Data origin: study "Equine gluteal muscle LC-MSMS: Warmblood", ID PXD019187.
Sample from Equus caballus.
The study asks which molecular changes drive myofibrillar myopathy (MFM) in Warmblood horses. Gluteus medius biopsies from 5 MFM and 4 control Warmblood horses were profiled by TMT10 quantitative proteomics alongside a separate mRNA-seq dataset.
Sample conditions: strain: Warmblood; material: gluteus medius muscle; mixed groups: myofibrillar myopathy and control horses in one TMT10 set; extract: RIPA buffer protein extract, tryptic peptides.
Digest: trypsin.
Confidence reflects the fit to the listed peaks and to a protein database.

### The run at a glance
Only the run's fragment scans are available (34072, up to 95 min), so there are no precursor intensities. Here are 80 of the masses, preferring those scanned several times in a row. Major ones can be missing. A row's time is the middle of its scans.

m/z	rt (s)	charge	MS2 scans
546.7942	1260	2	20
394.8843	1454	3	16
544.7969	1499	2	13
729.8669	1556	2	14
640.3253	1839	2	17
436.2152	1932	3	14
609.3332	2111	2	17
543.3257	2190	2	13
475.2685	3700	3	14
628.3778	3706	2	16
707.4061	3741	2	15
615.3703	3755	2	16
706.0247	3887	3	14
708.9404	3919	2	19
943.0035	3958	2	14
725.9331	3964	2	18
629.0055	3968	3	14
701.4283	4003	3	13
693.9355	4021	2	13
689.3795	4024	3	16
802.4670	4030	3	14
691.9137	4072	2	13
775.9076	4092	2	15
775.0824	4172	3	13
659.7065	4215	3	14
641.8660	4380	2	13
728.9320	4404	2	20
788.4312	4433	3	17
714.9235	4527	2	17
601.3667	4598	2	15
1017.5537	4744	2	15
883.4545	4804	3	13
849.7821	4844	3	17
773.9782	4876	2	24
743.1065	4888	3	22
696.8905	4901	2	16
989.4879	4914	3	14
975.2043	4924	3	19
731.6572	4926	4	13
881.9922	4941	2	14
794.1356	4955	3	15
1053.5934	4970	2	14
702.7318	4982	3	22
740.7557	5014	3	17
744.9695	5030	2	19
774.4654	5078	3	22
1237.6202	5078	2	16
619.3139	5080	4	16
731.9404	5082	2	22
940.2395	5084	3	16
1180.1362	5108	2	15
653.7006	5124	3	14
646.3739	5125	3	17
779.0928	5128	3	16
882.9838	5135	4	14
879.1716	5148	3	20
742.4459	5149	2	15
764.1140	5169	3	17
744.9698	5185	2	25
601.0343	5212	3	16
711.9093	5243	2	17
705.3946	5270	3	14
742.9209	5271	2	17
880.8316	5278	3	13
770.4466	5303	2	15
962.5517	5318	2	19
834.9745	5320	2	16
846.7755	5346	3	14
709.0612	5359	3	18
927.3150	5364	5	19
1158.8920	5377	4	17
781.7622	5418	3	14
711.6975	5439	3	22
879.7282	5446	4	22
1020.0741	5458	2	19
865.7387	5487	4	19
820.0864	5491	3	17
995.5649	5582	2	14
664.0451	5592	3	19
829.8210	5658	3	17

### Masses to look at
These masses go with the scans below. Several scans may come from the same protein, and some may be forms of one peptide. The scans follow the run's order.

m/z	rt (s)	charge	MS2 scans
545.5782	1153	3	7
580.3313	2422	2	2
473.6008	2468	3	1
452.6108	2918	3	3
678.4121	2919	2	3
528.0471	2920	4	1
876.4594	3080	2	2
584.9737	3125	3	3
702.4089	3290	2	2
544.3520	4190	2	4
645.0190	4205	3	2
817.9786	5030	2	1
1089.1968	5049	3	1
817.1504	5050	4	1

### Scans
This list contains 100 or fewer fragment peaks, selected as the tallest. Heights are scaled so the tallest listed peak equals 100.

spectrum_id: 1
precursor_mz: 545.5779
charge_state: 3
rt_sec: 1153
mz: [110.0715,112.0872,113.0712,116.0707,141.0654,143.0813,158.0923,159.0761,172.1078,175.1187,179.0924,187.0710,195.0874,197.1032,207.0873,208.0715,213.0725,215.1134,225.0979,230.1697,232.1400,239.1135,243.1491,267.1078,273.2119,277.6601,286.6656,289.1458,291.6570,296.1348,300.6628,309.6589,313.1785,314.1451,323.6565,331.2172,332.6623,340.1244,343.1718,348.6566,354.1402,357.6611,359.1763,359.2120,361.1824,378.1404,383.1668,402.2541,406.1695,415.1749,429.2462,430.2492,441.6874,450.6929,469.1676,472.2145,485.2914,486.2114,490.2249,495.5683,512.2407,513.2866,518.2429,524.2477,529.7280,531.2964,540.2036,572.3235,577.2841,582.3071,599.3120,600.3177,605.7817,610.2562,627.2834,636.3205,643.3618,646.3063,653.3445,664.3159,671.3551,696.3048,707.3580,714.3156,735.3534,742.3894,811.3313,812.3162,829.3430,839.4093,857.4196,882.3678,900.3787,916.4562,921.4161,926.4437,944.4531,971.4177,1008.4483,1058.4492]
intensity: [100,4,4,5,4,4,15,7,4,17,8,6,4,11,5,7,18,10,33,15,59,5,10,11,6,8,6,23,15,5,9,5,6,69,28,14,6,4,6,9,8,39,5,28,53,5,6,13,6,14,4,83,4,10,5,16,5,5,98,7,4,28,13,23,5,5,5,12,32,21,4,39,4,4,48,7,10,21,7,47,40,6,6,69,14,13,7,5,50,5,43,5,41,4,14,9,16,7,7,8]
Labelled peaks: imm(H) at 110.0715, imm(R-NH3) at 112.0872, internal SA-H2O at 141.0654, internal AA at 143.0813, y(1)-NH3 at 158.0923, internal SA at 159.0761, y(1) at 175.1187, internal AD at 187.0710, internal SH-CO at 197.1032, internal SH-H2O at 207.0873, y(2)-NH3 at 215.1134, internal SH at 225.0979, cleaved tag at 230.1697, y(2) at 232.1400, internal HE-CO at 239.1135, internal HE at 267.1078, y(5)++ at 314.1451, a(1) at 331.2172, internal DSH at 340.1244, y(3)-H2O at 343.1718, y(6)-H2O++ at 348.6566, internal SHE at 354.1402, y(6)++ at 357.6611, b(1) at 359.2120, y(3) at 361.1824, a(2) at 402.2541, y(7)-H2O++ at 406.1695, y(7)++ at 415.1749, b(2) at 430.2492, y(8)-H2O++ at 441.6874, y(8)++ at 450.6929, internal DSHE at 469.1676, y(4)-H2O at 472.2145, y(9)++ at 486.2114, y(4) at 490.2249, b(3)-CH4SO at 513.2866, parent-CH4SO+++ at 524.2477, y(10)++ at 529.7280, b(3) at 577.2841, b(4)-CH4SO at 600.3177, y(5)-NH3 at 610.2562, y(5) at 627.2834, a(4) at 636.3205, b(4)-H2O at 646.3063, b(4) at 664.3159, b(5)-CH4SO at 671.3551, y(6)-H2O at 696.3048, a(5) at 707.3580, y(6) at 714.3156, b(5) at 735.3534, b(6)-CH4SO at 742.3894, y(7)-H2O at 811.3313, y(7)-NH3 at 812.3162, y(7) at 829.3430, b(7)-CH4SO at 857.4196, y(8)-H2O at 882.3678, y(8) at 900.3787, b(7) at 921.4161, b(8)-CH4SO at 944.4531, y(9) at 971.4177, b(8) at 1008.4483, y(10) at 1058.4492
Ranking:
1. [+229.1629]-EAM[+15.9949]SAADSHEEGR	99%
Protein: Glycogen debranching enzyme (AGL, A8BQB4)

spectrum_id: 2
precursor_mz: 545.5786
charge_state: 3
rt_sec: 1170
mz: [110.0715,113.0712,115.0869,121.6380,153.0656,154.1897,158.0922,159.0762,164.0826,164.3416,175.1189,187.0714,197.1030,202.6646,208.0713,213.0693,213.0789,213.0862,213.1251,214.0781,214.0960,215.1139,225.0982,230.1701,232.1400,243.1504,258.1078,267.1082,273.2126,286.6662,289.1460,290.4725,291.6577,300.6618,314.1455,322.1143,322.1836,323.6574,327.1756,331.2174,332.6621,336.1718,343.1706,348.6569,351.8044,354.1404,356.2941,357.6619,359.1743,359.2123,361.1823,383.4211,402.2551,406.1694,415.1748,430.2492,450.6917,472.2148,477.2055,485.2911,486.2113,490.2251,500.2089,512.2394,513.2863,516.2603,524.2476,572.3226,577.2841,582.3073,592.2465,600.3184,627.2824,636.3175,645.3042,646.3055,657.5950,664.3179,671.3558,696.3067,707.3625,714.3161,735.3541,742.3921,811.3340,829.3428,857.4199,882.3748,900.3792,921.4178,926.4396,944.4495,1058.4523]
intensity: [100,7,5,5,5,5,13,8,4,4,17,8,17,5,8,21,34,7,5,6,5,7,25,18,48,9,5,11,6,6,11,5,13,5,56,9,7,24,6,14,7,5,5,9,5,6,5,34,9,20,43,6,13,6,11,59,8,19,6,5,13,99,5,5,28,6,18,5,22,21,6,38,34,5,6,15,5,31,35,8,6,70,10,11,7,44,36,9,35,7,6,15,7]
The same precursor as scan 1 and at about the same time. Recurring here: that scan's y(6), y(6)++, y(7), y(7)++, y(8), y(8)++, y(9)++ and y(10).
Labelled peaks: imm(H) at 110.0715, y(1)-NH3 at 158.0922, internal SA at 159.0762, y(1) at 175.1189, internal AD at 187.0714, internal SH-CO at 197.1030, y(2)-NH3 at 215.1139, internal SH at 225.0982, cleaved tag at 230.1701, y(2) at 232.1400, internal AAD at 258.1078, internal HE at 267.1082, y(5)++ at 314.1455, a(1) at 331.2174, y(3)-H2O at 343.1706, y(6)-H2O++ at 348.6569, internal SHE at 354.1404, y(6)++ at 357.6619, b(1) at 359.2123, y(3) at 361.1823, a(2) at 402.2551, y(7)-H2O++ at 406.1694, y(7)++ at 415.1748, b(2) at 430.2492, y(8)++ at 450.6917, y(4)-H2O at 472.2148, y(9)-H2O++ at 477.2055, y(9)++ at 486.2113, y(4) at 490.2251, b(3)-CH4SO at 513.2863, parent-CH4SO+++ at 524.2476, b(3) at 577.2841, b(4)-CH4SO at 600.3184, y(5) at 627.2824, a(4) at 636.3175, b(4)-H2O at 646.3055, b(4) at 664.3179, b(5)-CH4SO at 671.3558, y(6)-H2O at 696.3067, a(5) at 707.3625, y(6) at 714.3161, b(5) at 735.3541, b(6)-CH4SO at 742.3921, y(7)-H2O at 811.3340, y(7) at 829.3428, b(7)-CH4SO at 857.4199, y(8)-H2O at 882.3748, y(8) at 900.3792, b(7) at 921.4178, b(8)-CH4SO at 944.4495, y(10) at 1058.4523
Ranking:
1. [+229.1629]-EAM[+15.9949]SAADSHEEGR	99%
Protein: Glycogen debranching enzyme (AGL, A8BQB4)

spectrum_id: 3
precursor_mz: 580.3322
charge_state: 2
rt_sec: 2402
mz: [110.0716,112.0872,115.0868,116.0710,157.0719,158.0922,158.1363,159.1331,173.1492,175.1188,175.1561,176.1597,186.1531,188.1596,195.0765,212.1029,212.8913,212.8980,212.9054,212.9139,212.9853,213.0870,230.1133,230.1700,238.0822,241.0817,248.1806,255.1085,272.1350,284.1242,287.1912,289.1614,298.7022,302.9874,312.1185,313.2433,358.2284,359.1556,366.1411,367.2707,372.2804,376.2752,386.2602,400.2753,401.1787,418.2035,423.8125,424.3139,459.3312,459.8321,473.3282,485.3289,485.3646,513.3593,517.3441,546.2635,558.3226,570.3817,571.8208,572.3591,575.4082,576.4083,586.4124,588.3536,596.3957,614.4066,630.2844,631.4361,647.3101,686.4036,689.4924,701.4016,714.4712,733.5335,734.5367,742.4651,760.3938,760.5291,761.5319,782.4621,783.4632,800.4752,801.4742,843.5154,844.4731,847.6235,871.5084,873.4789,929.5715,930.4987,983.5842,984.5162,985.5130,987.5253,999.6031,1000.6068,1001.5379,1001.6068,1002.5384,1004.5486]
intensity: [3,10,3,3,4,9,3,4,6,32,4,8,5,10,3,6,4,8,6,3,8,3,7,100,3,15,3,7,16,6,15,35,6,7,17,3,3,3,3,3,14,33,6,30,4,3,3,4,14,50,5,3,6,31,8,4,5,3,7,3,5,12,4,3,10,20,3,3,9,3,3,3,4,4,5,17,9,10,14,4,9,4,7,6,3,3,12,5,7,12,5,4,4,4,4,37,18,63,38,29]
Labelled peaks: imm(R-NH3) at 112.0872, y(1)-NH3 at 158.0922, y(1) at 175.1188, cleaved tag at 230.1700, y(2)-NH3 at 272.1350, b(1) at 287.1912, y(2) at 289.1614, internal TQE at 359.1556, a(2) at 372.2804, b(2) at 400.2753, y(3)-NH3 at 401.1787, y(3) at 418.2035, a(3) at 485.3646, b(3) at 513.3593, y(4) at 546.2635, parent-NH3++ at 571.8208, a(4) at 586.4124, b(4)-H2O at 596.3957, b(4) at 614.4066, y(5)-NH3 at 630.2844, y(5) at 647.3101, a(5) at 714.4712, b(5) at 742.4651, y(6) at 760.3938, a(6) at 843.5154, b(6) at 871.5084, y(7) at 873.4789
Ranking:
1. [+229.1629]-GLLTQENR	99%
Protein: Glycogen debranching enzyme (AGL, A8BQB4)

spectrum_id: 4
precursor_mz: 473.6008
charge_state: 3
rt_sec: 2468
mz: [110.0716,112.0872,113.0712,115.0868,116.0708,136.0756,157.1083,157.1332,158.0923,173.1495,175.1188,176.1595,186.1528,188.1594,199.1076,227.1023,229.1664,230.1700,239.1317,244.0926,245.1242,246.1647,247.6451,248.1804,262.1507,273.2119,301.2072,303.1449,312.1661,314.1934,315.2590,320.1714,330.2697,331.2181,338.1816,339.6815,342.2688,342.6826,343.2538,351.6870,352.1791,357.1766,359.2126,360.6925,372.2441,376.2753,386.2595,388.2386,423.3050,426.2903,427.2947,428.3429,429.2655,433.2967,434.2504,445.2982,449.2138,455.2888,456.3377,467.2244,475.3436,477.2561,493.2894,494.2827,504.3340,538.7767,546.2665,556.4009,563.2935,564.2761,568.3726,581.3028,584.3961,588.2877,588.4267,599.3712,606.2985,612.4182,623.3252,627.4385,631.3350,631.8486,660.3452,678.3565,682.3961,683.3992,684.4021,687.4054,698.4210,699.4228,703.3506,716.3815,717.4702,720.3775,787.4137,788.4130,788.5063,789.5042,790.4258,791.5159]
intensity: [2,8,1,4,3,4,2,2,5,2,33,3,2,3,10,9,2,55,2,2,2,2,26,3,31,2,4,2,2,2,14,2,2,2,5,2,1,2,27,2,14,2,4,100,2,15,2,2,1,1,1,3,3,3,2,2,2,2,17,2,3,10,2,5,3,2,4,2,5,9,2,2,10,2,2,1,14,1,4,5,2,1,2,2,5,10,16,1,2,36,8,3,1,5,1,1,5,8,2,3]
Labelled peaks: imm(R-NH3) at 112.0872, imm(Y) at 136.0756, y(1)-H2O at 157.1083, y(1)-NH3 at 158.0923, y(1) at 175.1188, internal PE-CO at 199.1076, internal PE at 227.1023, cleaved tag at 230.1700, y(3)-NH3++ at 239.1317, internal QD at 244.0926, y(3)++ at 247.6451, y(4)++ at 312.1661, y(2)-NH3 at 314.1934, a(1) at 315.2590, internal YR at 320.1714, y(2) at 331.2181, b(1) at 343.2538, y(5)-H2O++ at 351.6870, y(5)-NH3++ at 352.1791, internal IQD at 357.1766, y(5)++ at 360.6925, a(2) at 428.3429, internal EYR at 449.2138, b(2) at 456.3377, y(3)-NH3 at 477.2561, y(3) at 494.2827, y(8)++ at 538.7767, internal PEYR at 546.2665, a(3) at 556.4009, b(3) at 584.3961, y(4)-NH3 at 606.2985, y(4) at 623.3252, b(4)-NH3 at 682.3961, b(4) at 699.4228, y(5)-NH3 at 703.3506, y(5) at 720.3775
Ranking:
1. [+229.1629]-IIQDPEYRR	99%
Protein: Glycogen debranching enzyme (AGL, A8BQB4)

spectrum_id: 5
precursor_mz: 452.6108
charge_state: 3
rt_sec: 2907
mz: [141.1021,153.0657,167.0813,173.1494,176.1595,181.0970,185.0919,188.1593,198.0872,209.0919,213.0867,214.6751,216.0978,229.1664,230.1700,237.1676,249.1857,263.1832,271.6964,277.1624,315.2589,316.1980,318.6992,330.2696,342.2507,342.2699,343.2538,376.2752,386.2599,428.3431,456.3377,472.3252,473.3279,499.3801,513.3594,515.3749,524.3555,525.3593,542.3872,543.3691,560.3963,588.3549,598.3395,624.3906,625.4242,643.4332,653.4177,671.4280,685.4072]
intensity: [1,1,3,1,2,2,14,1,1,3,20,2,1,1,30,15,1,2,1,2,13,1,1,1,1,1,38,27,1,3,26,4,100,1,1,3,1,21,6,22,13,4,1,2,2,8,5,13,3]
Labelled peaks: internal PD-CO at 185.0919, internal SQ-H2O at 198.0872, internal PD at 213.0867, internal SQ at 216.0978, cleaved tag at 230.1700, y(2)++ at 237.1676, a(1) at 315.2589, b(1) at 343.2538, y(1) at 376.2752, a(2) at 428.3431, b(2) at 456.3377, y(2) at 473.3279, a(3) at 515.3749, b(3)-H2O at 525.3593, b(3) at 543.3691, y(3) at 588.3549, a(4) at 643.4332, b(4)-H2O at 653.4177, b(4) at 671.4280, y(4) at 685.4072
Ranking:
1. [+229.1629]-IISQPDPK[+229.1629]	99%
Protein: Glycogen debranching enzyme (AGL, A8BQB4)

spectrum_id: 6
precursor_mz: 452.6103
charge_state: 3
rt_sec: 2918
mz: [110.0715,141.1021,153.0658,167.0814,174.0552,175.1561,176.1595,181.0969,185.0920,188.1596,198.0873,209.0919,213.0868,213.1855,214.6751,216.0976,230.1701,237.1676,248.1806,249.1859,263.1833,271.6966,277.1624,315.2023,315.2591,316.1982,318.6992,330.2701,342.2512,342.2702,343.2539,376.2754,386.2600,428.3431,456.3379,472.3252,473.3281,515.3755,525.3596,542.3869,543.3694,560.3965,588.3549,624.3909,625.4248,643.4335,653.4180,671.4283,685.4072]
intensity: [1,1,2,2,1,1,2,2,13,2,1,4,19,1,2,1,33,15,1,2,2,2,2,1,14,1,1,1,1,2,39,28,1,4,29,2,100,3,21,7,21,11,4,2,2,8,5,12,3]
Same precursor as scan 5 and at about the same time. Recurring here: scan 5's b(2), b(3), b(4), y(1), y(2), y(2)++, y(3) and y(4).
Labelled peaks: internal PD-CO at 185.0920, internal SQ-H2O at 198.0873, internal PD at 213.0868, internal SQ at 216.0976, cleaved tag at 230.1701, y(2)++ at 237.1676, a(1) at 315.2591, b(1) at 343.2539, y(1) at 376.2754, a(2) at 428.3431, b(2) at 456.3379, y(2) at 473.3281, a(3) at 515.3755, b(3)-H2O at 525.3596, b(3) at 543.3694, y(3) at 588.3549, a(4) at 643.4335, b(4)-H2O at 653.4180, b(4) at 671.4283, y(4) at 685.4072
Ranking:
1. [+229.1629]-IISQPDPK[+229.1629]	99%
Protein: Glycogen debranching enzyme (AGL, A8BQB4)

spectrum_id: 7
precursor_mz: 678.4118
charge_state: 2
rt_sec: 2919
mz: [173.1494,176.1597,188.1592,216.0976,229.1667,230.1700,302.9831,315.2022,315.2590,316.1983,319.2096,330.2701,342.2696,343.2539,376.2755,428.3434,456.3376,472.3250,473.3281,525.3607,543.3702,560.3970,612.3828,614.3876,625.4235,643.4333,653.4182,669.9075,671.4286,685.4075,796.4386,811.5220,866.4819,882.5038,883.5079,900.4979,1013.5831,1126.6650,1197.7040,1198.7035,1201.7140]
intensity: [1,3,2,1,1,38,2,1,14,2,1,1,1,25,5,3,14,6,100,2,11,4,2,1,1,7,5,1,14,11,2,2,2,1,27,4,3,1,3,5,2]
Same neutral mass as scan 6, at another charge and at about the same time. Recurring here: that scan's b(1), b(2), b(3), b(4), y(1), y(2) and y(4).
Labelled peaks: internal SQ at 216.0976, cleaved tag at 230.1700, a(1) at 315.2590, b(1) at 343.2539, y(1) at 376.2755, a(2) at 428.3434, b(2) at 456.3376, y(2) at 473.3281, b(3)-H2O at 525.3607, b(3) at 543.3702, a(4) at 643.4333, b(4)-H2O at 653.4182, parent-NH3++ at 669.9075, b(4) at 671.4286, y(4) at 685.4075, y(5)-NH3 at 796.4386, b(6)-NH3 at 866.4819, b(6) at 883.5079, y(6) at 900.4979, y(7) at 1013.5831
Ranking:
1. [+229.1629]-IISQPDPK[+229.1629]	99%
Protein: Glycogen debranching enzyme (AGL, A8BQB4)

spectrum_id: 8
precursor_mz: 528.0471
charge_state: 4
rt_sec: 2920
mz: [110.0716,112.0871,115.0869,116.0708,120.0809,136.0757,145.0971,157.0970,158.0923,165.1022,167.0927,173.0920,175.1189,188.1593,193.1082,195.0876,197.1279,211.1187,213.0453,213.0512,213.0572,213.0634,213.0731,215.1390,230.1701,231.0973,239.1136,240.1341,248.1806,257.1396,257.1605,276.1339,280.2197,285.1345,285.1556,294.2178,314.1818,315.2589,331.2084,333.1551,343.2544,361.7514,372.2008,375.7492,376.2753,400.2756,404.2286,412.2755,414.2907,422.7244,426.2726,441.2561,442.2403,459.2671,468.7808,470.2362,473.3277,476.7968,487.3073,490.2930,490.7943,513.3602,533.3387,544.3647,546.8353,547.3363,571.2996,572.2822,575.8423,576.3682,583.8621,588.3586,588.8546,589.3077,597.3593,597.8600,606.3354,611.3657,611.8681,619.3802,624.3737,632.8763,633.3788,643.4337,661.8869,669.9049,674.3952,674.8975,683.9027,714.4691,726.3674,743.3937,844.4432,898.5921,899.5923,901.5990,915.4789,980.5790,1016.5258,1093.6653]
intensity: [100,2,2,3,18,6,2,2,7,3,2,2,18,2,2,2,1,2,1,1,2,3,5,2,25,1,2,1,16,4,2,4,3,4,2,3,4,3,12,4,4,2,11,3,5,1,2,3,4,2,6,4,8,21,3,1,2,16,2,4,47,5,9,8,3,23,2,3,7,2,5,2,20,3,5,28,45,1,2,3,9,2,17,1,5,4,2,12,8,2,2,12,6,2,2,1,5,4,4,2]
Labelled peaks: imm(H) at 110.0716, imm(R-NH3) at 112.0871, imm(F) at 120.0809, imm(Y) at 136.0757, internal TA-CO at 145.0971, internal GV at 157.0970, y(1)-NH3 at 158.0923, internal TA at 173.0920, y(1) at 175.1189, internal IT-H2O at 197.1279, internal TH-CO at 211.1187, internal IT at 215.1390, cleaved tag at 230.1701, internal TE at 231.0973, internal TH at 239.1136, internal HF-CO at 257.1396, y(2)-NH3 at 257.1605, internal FQ at 276.1339, internal HF at 285.1345, internal QGV at 285.1556, b(1)++ at 294.2178, y(3)-NH3 at 314.1818, y(3) at 331.2084, internal FQG at 333.1551, y(6)++ at 372.2008, b(2)++ at 375.7492, y(7)++ at 422.7244, b(3)++ at 426.2726, y(4)-H2O at 441.2561, y(4)-NH3 at 442.2403, y(4) at 459.2671, b(4)++ at 490.7943, b(5)++ at 547.3363, b(6)-H2O++ at 588.8546, y(5)-NH3 at 589.3077, b(6)++ at 597.8600, y(5) at 606.3354, b(7)-H2O++ at 624.3737, b(7)++ at 633.3788, b(8)-H2O++ at 674.8975, b(8)++ at 683.9027, y(6)-NH3 at 726.3674, y(6) at 743.3937, y(7) at 844.4432, y(8) at 915.4789, b(4) at 980.5790, y(9) at 1016.5258, b(5) at 1093.6653
Ranking:
1. [+229.1629]-K[+229.1629]YTEITATHFQGVR	99%
Protein: Glycogen debranching enzyme (AGL, A8BQB4)

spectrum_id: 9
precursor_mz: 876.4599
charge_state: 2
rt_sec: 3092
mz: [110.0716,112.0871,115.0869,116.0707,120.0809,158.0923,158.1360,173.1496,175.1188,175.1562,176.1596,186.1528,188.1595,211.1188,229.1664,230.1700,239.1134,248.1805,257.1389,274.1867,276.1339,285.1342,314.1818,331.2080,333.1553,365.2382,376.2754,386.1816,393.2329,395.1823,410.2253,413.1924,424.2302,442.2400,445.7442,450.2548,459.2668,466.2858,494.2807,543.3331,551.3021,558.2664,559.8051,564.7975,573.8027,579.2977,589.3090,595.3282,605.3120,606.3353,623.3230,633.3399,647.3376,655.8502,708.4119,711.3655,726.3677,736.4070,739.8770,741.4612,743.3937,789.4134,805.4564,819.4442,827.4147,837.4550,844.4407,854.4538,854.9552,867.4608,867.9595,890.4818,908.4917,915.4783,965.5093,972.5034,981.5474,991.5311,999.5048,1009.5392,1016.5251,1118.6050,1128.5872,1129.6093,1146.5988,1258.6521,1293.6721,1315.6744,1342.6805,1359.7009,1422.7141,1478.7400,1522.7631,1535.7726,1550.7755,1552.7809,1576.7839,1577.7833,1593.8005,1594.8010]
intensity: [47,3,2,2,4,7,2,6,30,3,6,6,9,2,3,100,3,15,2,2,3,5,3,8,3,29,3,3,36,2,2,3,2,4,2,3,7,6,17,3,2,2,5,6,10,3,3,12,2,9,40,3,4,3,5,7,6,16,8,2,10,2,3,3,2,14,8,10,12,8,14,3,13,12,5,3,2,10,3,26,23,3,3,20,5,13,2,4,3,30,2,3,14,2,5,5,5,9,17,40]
Relative to scan 8, this peptide measures about 357.25 Da lighter. The peaks in common include that scan's y(1), y(3), y(4), y(5), y(6), y(7), y(8) and y(9). Moved by the same mass: scan 8's b(4) to 623.3230 (b(3) here), b(5) to 736.4070 (b(4) here).
Labelled peaks: imm(H) at 110.0716, imm(R-NH3) at 112.0871, imm(F) at 120.0809, y(1)-NH3 at 158.0923, y(1) at 175.1188, internal TH-CO at 211.1188, cleaved tag at 230.1700, internal TH at 239.1134, internal HF-CO at 257.1389, y(2) at 274.1867, internal FQ at 276.1339, internal HF at 285.1342, y(3)-NH3 at 314.1818, y(3) at 331.2080, internal FQG at 333.1553, a(1) at 365.2382, internal THF at 386.1816, b(1) at 393.2329, internal HFQ at 413.1924, y(4)-NH3 at 442.2400, y(4) at 459.2668, a(2) at 466.2858, b(2) at 494.2807, b(8)-H2O++ at 564.7975, b(8)++ at 573.8027, y(5)-NH3 at 589.3090, a(3) at 595.3282, b(3)-H2O at 605.3120, y(5) at 606.3353, b(3) at 623.3230, b(9)++ at 647.3376, a(4) at 708.4119, b(10)++ at 711.3655, y(6)-NH3 at 726.3677, b(4) at 736.4070, b(11)++ at 739.8770, y(6) at 743.3937, b(12)++ at 789.4134, b(5)-H2O at 819.4442, y(7)-NH3 at 827.4147, b(5) at 837.4550, y(7) at 844.4407, parent-H2O++ at 867.4608, parent-NH3++ at 867.9595, b(6)-H2O at 890.4818, b(6) at 908.4917, y(8) at 915.4783, a(7) at 981.5474, b(7)-H2O at 991.5311, y(9)-NH3 at 999.5048, b(7) at 1009.5392, y(9) at 1016.5251, a(8) at 1118.6050, b(8)-H2O at 1128.5872, y(10) at 1129.6093, b(8) at 1146.5988, y(11) at 1258.6521, b(9) at 1293.6721, y(12)-NH3 at 1342.6805, y(12) at 1359.7009, b(11) at 1478.7400
Ranking:
1. [+229.1629]-YTEITATHFQGVR	99%
Protein: Glycogen debranching enzyme (AGL, A8BQB4)

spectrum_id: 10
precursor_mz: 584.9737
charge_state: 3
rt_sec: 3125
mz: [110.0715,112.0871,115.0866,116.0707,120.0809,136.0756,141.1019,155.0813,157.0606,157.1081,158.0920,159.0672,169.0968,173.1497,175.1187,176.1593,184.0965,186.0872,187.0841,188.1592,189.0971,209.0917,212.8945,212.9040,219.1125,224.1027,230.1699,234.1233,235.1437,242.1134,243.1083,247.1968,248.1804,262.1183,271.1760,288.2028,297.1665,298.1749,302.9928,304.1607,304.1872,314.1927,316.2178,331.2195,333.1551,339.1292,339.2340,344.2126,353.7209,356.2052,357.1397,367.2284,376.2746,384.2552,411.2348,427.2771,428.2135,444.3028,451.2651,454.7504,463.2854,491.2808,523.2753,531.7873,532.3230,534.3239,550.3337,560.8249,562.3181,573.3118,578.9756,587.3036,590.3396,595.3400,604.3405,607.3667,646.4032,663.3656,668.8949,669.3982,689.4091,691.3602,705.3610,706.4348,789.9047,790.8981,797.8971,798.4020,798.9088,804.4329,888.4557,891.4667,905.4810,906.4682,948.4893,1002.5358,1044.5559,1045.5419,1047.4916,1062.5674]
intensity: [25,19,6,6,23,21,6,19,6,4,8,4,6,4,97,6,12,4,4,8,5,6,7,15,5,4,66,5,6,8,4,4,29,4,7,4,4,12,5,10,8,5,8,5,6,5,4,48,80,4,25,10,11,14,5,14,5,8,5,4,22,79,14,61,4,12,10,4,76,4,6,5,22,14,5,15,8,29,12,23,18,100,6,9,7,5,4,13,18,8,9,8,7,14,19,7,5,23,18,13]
Labelled peaks: imm(R-NH3) at 112.0871, imm(F) at 120.0809, imm(Y) at 136.0756, internal PG at 155.0813, y(1)-H2O at 157.1081, y(1)-NH3 at 158.0920, y(1) at 175.1187, internal FA at 219.1125, internal PGS-H2O at 224.1027, cleaved tag at 230.1699, internal PGS at 242.1134, y(4)++ at 304.1872, y(2)-NH3 at 314.1927, a(1) at 316.2178, y(2) at 331.2195, b(1) at 344.2126, y(5)++ at 353.7209, internal PGSD at 357.1397, y(6)++ at 411.2348, y(3)-NH3 at 427.2771, y(3) at 444.3028, y(7)++ at 454.7504, a(2) at 463.2854, b(2) at 491.2808, y(9)-NH3++ at 523.2753, y(9)++ at 531.7873, internal VYLR at 532.3230, a(3) at 534.3239, b(3) at 562.3181, parent-H2O+++ at 578.9756, y(10)-H2O++ at 587.3036, y(4)-NH3 at 590.3396, y(4) at 607.3667, a(4) at 663.3656, y(5)-NH3 at 689.4091, b(4) at 691.3602, y(12)++ at 705.3610, y(5) at 706.4348, b(12)++ at 789.9047, y(6)-NH3 at 804.4329, y(7)-NH3 at 891.4667, y(8)-NH3 at 948.4893, y(9)-H2O at 1044.5559, y(9)-NH3 at 1045.5419, b(8) at 1047.4916, y(9) at 1062.5674
Ranking:
1. [+229.1629]-NFAEPGSDVYLRR	99%
Protein: Glycogen debranching enzyme (AGL, A8BQB4)

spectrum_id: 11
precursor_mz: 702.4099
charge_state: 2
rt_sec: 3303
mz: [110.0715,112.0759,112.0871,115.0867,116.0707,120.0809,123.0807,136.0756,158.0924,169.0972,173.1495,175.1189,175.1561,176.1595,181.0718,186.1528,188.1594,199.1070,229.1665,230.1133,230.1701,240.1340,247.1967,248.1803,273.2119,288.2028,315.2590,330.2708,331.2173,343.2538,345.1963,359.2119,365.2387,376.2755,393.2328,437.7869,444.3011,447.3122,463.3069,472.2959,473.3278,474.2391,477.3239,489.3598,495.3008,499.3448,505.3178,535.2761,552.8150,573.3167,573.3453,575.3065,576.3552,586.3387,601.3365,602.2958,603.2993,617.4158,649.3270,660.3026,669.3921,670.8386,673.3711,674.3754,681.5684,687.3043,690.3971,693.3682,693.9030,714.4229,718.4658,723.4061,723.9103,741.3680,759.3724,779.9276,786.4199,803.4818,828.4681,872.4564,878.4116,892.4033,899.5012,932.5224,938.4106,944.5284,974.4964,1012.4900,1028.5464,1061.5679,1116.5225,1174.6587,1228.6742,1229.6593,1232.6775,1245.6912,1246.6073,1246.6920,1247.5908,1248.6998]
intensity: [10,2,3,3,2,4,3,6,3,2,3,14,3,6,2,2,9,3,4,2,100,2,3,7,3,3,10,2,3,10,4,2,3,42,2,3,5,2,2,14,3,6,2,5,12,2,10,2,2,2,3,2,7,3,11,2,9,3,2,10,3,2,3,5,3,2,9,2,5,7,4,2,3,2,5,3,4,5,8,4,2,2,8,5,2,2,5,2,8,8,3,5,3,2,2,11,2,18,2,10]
Labelled peaks: cleaved tag at 230.1701, a(1) at 315.2590, b(1) at 343.2538, y(1) at 376.2755, a(2) at 444.3011, b(2) at 472.2959, y(2) at 505.3178, a(3) at 573.3453, y(3) at 576.3552, b(3) at 601.3365, y(4)-NH3 at 673.3711, y(4) at 690.3971, parent-NH3++ at 693.9030, b(4) at 714.4229, y(5) at 803.4818, b(5) at 828.4681, b(6) at 899.5012, y(6) at 932.5224, b(7) at 1028.5464, y(7) at 1061.5679
Ranking:
1. [+229.1629]-IEELNAEK[+229.1629]	99%
Protein: Glycogen debranching enzyme (AGL, A8BQB4)

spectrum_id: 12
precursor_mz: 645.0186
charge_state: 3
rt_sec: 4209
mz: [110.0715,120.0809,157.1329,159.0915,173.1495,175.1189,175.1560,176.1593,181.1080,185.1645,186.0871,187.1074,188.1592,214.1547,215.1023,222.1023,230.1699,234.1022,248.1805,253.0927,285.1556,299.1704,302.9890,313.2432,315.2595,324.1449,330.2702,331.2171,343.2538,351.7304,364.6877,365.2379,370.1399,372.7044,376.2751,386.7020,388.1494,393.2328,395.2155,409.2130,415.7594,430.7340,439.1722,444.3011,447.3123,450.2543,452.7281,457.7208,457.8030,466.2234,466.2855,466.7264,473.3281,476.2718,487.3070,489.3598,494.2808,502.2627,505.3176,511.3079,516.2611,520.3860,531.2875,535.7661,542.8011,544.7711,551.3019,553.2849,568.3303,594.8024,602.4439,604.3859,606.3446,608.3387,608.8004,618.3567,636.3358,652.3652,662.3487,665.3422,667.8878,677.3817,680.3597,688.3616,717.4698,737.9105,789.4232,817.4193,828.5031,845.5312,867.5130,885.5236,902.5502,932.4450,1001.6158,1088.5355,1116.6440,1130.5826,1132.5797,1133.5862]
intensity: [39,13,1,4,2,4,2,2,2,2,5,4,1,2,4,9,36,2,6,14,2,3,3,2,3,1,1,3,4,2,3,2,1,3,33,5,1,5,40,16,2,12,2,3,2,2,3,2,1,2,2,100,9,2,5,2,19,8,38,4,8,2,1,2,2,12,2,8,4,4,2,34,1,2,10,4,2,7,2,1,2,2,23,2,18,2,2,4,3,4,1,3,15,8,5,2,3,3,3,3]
Labelled peaks: imm(H) at 110.0715, imm(W) at 159.0915, internal GQ at 186.0871, internal DV-CO at 187.1074, internal DV at 215.1023, cleaved tag at 230.1699, internal HD at 253.0927, internal VGQ at 285.1556, internal GQL at 299.1704, internal WH at 324.1449, a(1) at 365.2379, y(1) at 376.2751, b(1) at 393.2328, b(4)++ at 409.2130, internal WHD at 439.1722, b(5)-H2O++ at 457.7208, a(2) at 466.2855, b(5)++ at 466.7264, b(2)-H2O at 476.2718, y(2)-H2O at 487.3070, b(2) at 494.2808, y(2) at 505.3176, b(6)++ at 516.2611, b(7)-H2O++ at 535.7661, b(7)++ at 544.7711, y(3) at 604.3859, b(8)++ at 608.8004, a(3) at 652.3652, b(3)-H2O at 662.3487, b(9)++ at 665.3422, b(3) at 680.3597, y(4) at 717.4698, a(4) at 789.4232, b(4) at 817.4193, y(5)-NH3 at 828.5031, y(5) at 845.5312, y(6)-NH3 at 885.5236, y(6) at 902.5502, b(5) at 932.4450, y(7) at 1001.6158, b(7) at 1088.5355, y(8) at 1116.6440
Ranking:
1. [+229.1629]-YTWHDVGQLVEK[+229.1629]	99%
Protein: Glycogen debranching enzyme (AGL, A8BQB4)

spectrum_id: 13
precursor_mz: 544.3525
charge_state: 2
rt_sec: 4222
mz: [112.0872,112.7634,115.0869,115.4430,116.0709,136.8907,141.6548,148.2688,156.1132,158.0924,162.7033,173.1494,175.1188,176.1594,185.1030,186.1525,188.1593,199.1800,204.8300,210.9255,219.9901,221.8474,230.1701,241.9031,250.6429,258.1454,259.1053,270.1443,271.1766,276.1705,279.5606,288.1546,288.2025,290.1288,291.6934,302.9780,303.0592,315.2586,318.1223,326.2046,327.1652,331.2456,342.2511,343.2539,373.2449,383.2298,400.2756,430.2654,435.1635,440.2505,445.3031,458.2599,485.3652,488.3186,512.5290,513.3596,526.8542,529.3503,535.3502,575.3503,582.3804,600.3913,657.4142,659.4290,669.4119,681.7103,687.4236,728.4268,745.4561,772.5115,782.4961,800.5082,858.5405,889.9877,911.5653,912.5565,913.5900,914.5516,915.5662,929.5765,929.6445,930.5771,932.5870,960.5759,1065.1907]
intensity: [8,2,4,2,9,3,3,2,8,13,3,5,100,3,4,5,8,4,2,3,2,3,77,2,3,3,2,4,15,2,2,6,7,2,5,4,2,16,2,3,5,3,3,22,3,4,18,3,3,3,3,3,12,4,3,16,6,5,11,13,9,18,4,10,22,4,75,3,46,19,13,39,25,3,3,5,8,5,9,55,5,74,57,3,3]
Labelled peaks: imm(R-NH3) at 112.0872, y(1)-NH3 at 158.0924, y(1) at 175.1188, cleaved tag at 230.1701, internal GIS at 258.1454, internal ISS-H2O at 270.1443, y(2)-NH3 at 271.1766, internal ISS at 288.1546, y(2) at 288.2025, a(1) at 315.2586, b(1) at 343.2539, b(2) at 400.2756, a(3) at 485.3652, y(4) at 488.3186, b(3) at 513.3596, parent-H2O++ at 535.3502, y(5) at 575.3503, b(4)-H2O at 582.3804, b(4) at 600.3913, a(5) at 659.4290, b(5)-H2O at 669.4119, b(5) at 687.4236, y(7)-NH3 at 728.4268, y(7) at 745.4561, a(6) at 772.5115, b(6)-H2O at 782.4961, b(6) at 800.5082, b(7) at 913.5900
Ranking:
1. [+229.1629]-LGISSLIR	99%
Protein: Glycogen debranching enzyme (AGL, A8BQB4)

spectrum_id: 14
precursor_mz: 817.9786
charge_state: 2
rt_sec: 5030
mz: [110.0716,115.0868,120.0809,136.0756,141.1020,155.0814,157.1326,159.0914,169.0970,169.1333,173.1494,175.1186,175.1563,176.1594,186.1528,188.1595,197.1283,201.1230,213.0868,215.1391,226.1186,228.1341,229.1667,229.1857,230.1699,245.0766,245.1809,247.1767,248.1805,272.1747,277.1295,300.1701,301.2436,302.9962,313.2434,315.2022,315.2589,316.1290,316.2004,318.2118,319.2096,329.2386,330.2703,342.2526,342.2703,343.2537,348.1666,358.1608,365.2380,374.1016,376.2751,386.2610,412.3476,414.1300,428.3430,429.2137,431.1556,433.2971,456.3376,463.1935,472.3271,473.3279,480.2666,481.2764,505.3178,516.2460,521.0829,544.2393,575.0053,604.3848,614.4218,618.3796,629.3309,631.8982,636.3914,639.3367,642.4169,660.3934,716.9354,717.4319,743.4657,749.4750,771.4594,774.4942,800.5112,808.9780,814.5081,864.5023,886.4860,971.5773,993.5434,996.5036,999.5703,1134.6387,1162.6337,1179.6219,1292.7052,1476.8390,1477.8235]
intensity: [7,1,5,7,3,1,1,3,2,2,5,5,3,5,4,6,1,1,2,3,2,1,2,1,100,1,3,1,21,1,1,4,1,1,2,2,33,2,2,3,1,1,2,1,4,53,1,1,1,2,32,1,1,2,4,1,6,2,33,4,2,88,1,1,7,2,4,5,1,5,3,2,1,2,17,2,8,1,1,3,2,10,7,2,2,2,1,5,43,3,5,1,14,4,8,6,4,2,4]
Labelled peaks: imm(Y) at 136.0756, imm(W) at 159.0914, cleaved tag at 230.1699, internal ED at 245.0766, internal IW-CO at 272.1747, internal IW at 300.1701, a(1) at 315.2589, internal WE at 316.1290, b(1) at 343.2537, internal EDI at 358.1608, y(1) at 376.2751, a(2) at 428.3430, internal IWE at 429.2137, internal WED at 431.1556, b(2) at 456.3376, y(2) at 473.3279, internal IWED at 544.2393, a(3) at 614.4218, y(3)-H2O at 618.3796, y(3) at 636.3914, b(3) at 642.4169, a(4) at 743.4657, y(4) at 749.4750, b(4) at 771.4594, parent-H2O++ at 808.9780, y(5) at 864.5023, b(5) at 886.4860, a(6) at 971.5773, y(6) at 993.5434, b(6) at 999.5703, a(7) at 1134.6387, b(7) at 1162.6337, y(7) at 1179.6219, y(8) at 1292.7052
Ranking:
1. [+229.1629]-IIWEDIYPK[+229.1629]	99%
Protein: Glycogen debranching enzyme (AGL, A8BQB4)

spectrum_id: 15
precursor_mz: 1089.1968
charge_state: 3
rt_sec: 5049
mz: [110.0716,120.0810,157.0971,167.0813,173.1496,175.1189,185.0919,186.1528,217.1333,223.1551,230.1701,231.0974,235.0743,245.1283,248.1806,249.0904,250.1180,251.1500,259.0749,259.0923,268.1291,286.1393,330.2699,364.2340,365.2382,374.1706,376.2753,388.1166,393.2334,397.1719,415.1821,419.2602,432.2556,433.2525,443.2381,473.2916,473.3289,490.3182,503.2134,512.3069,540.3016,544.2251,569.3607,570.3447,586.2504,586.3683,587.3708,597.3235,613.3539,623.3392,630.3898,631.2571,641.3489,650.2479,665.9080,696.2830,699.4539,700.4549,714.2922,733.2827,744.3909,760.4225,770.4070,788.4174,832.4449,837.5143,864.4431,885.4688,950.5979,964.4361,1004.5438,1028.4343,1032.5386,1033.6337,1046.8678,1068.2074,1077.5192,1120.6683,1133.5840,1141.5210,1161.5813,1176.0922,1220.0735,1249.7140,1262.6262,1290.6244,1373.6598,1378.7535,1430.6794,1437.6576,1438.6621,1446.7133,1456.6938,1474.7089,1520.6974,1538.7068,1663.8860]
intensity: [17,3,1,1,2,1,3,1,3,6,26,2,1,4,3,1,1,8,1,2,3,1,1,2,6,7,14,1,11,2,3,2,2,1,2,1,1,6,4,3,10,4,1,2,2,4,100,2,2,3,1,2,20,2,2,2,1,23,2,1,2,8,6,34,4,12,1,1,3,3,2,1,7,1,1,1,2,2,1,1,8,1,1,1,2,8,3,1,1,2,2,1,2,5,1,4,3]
Labelled peaks: imm(H) at 110.0716, imm(F) at 120.0810, internal PS-CO at 157.0971, internal PS-H2O at 167.0813, internal PS at 185.0919, internal FP-CO at 217.1333, internal IH-CO at 223.1551, cleaved tag at 230.1701, internal TE at 231.0974, internal SM[+15.9949] at 235.0743, internal FP at 245.1283, internal M[+15.9949]T at 249.0904, internal IH at 251.1500, internal EE at 259.0923, internal TPS-H2O at 268.1291, internal TPS at 286.1393, internal IHL at 364.2340, a(1) at 365.2382, internal PFE at 374.1706, y(1) at 376.2753, b(1) at 393.2334, internal PSTE at 415.1821, y(5)++ at 419.2602, y(2)-NH3 at 473.2916, y(2) at 490.3182, internal PFEE at 503.2134, a(2) at 512.3069, b(2) at 540.3016, internal PSTEE at 544.2251, y(3)-H2O at 569.3607, y(3)-NH3 at 570.3447, y(3) at 587.3708, a(3) at 613.3539, b(3)-H2O at 623.3392, internal PSTEES at 631.2571, b(3) at 641.3489, internal PFEEM[+15.9949] at 650.2479, y(4) at 700.4549, a(4) at 760.4225, b(4)-H2O at 770.4070, b(4) at 788.4174, y(13)-CH4SO++ at 832.4449, y(5) at 837.5143, y(13)++ at 864.4431, b(5) at 885.4688, y(6) at 950.5979, a(6) at 1004.5438, b(6) at 1032.5386, y(7)-CH4SO at 1033.6337, y(8)-CH4SO at 1120.6683, a(7) at 1133.5840, b(7) at 1161.5813, y(9)-CH4SO at 1249.7140, a(8) at 1262.6262, b(8) at 1290.6244, b(9)-CH4SO at 1373.6598, y(10)-CH4SO at 1378.7535, b(9) at 1437.6576, b(9) M+1 at 1438.6621, b(10)-CH4SO at 1474.7089, b(10)-H2O at 1520.6974, b(10) at 1538.7068, y(13)-CH4SO at 1663.8860
Ranking:
1. [+229.1629]-YFTFPFEEM[+15.9949]TPSTEESM[+15.9949]IHLPNK[+229.1629]	99%
Protein: Glycogen debranching enzyme (AGL, A8BQB4)

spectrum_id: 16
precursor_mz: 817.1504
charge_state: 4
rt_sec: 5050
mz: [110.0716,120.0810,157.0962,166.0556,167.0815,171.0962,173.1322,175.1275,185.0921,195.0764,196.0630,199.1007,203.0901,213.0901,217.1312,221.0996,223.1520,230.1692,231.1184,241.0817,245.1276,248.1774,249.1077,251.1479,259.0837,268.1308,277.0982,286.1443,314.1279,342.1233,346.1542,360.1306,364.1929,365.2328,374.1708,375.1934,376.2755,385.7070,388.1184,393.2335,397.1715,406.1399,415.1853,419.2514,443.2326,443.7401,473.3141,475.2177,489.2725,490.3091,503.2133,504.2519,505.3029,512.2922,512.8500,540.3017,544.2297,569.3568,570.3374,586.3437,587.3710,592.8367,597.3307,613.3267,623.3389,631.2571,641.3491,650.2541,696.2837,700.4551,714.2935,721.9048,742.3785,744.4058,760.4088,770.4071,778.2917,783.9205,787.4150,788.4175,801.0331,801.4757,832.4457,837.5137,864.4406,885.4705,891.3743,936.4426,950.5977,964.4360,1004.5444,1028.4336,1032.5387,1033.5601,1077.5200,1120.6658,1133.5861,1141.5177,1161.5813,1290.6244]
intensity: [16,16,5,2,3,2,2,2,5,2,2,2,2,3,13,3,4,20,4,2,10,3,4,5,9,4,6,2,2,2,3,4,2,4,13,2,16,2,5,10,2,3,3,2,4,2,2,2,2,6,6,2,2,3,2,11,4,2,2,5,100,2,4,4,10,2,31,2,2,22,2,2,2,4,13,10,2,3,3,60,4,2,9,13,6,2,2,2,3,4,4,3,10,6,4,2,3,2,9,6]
Same neutral mass as scan 15, in a different charge state and at about the same time. The peaks in common include scan 15's b(7), b(8), y(1), y(3), y(4), y(5), y(6) and y(13)++.
Labelled peaks: imm(H) at 110.0716, imm(F) at 120.0810, internal PS-CO at 157.0962, internal PS-H2O at 167.0815, internal PS at 185.0921, internal FP-CO at 217.1312, cleaved tag at 230.1692, internal FP at 245.1276, internal IH at 251.1479, internal PFE at 374.1708, y(1) at 376.2755, b(1) at 393.2335, internal PSTE at 415.1853, internal PFEE at 503.2133, b(2) at 540.3017, y(3)-H2O at 569.3568, y(3) at 587.3710, y(8)++ at 592.8367, b(3)-H2O at 623.3389, internal PSTEES at 631.2571, b(3) at 641.3491, y(4) at 700.4551, b(4)-H2O at 770.4071, b(4) at 788.4175, y(13)-CH4SO++ at 832.4457, y(5) at 837.5137, y(13)++ at 864.4406, b(5) at 885.4705, y(6) at 950.5977, a(6) at 1004.5444, b(6) at 1032.5387, y(8)-CH4SO at 1120.6658, a(7) at 1133.5861, b(7) at 1161.5813, b(8) at 1290.6244
Ranking:
1. [+229.1629]-YFTFPFEEM[+15.9949]TPSTEESM[+15.9949]IHLPNK[+229.1629]	99%
Protein: Glycogen debranching enzyme (AGL, A8BQB4)

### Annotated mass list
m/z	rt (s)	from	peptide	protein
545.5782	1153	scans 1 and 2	[+229.1629]-EAM[+15.9949]SAADSHEEGR	AGL
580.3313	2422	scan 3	[+229.1629]-GLLTQENR	AGL
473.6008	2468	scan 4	[+229.1629]-IIQDPEYRR	AGL
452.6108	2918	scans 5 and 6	[+229.1629]-IISQPDPK[+229.1629]	AGL
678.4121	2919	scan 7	[+229.1629]-IISQPDPK[+229.1629]	AGL
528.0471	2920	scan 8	[+229.1629]-K[+229.1629]YTEITATHFQGVR	AGL
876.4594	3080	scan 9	[+229.1629]-YTEITATHFQGVR	AGL
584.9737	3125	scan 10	[+229.1629]-NFAEPGSDVYLRR	AGL
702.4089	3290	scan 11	[+229.1629]-IEELNAEK[+229.1629]	AGL
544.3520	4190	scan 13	[+229.1629]-LGISSLIR	AGL
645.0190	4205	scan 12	[+229.1629]-YTWHDVGQLVEK[+229.1629]	AGL
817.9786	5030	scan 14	[+229.1629]-IIWEDIYPK[+229.1629]	AGL
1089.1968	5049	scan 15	[+229.1629]-YFTFPFEEM[+15.9949]TPSTEESM[+15.9949]IHLPNK[+229.1629]	AGL
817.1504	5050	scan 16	[+229.1629]-YFTFPFEEM[+15.9949]TPSTEESM[+15.9949]IHLPNK[+229.1629]	AGL

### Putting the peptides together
- Scans 1, 2, 3, 4, 5, 6, 7, 8, 9, 10, 11, 12, 13, 14, 15 and 16: 12 peptides of Glycogen debranching enzyme (AGL, A8BQB4). These scans cover residues 192-203, 287-295, 315-322, 324-331, 336-344, 379-386, 430-452, 471-483, 512-525 and 572-592 of its 1533 residues.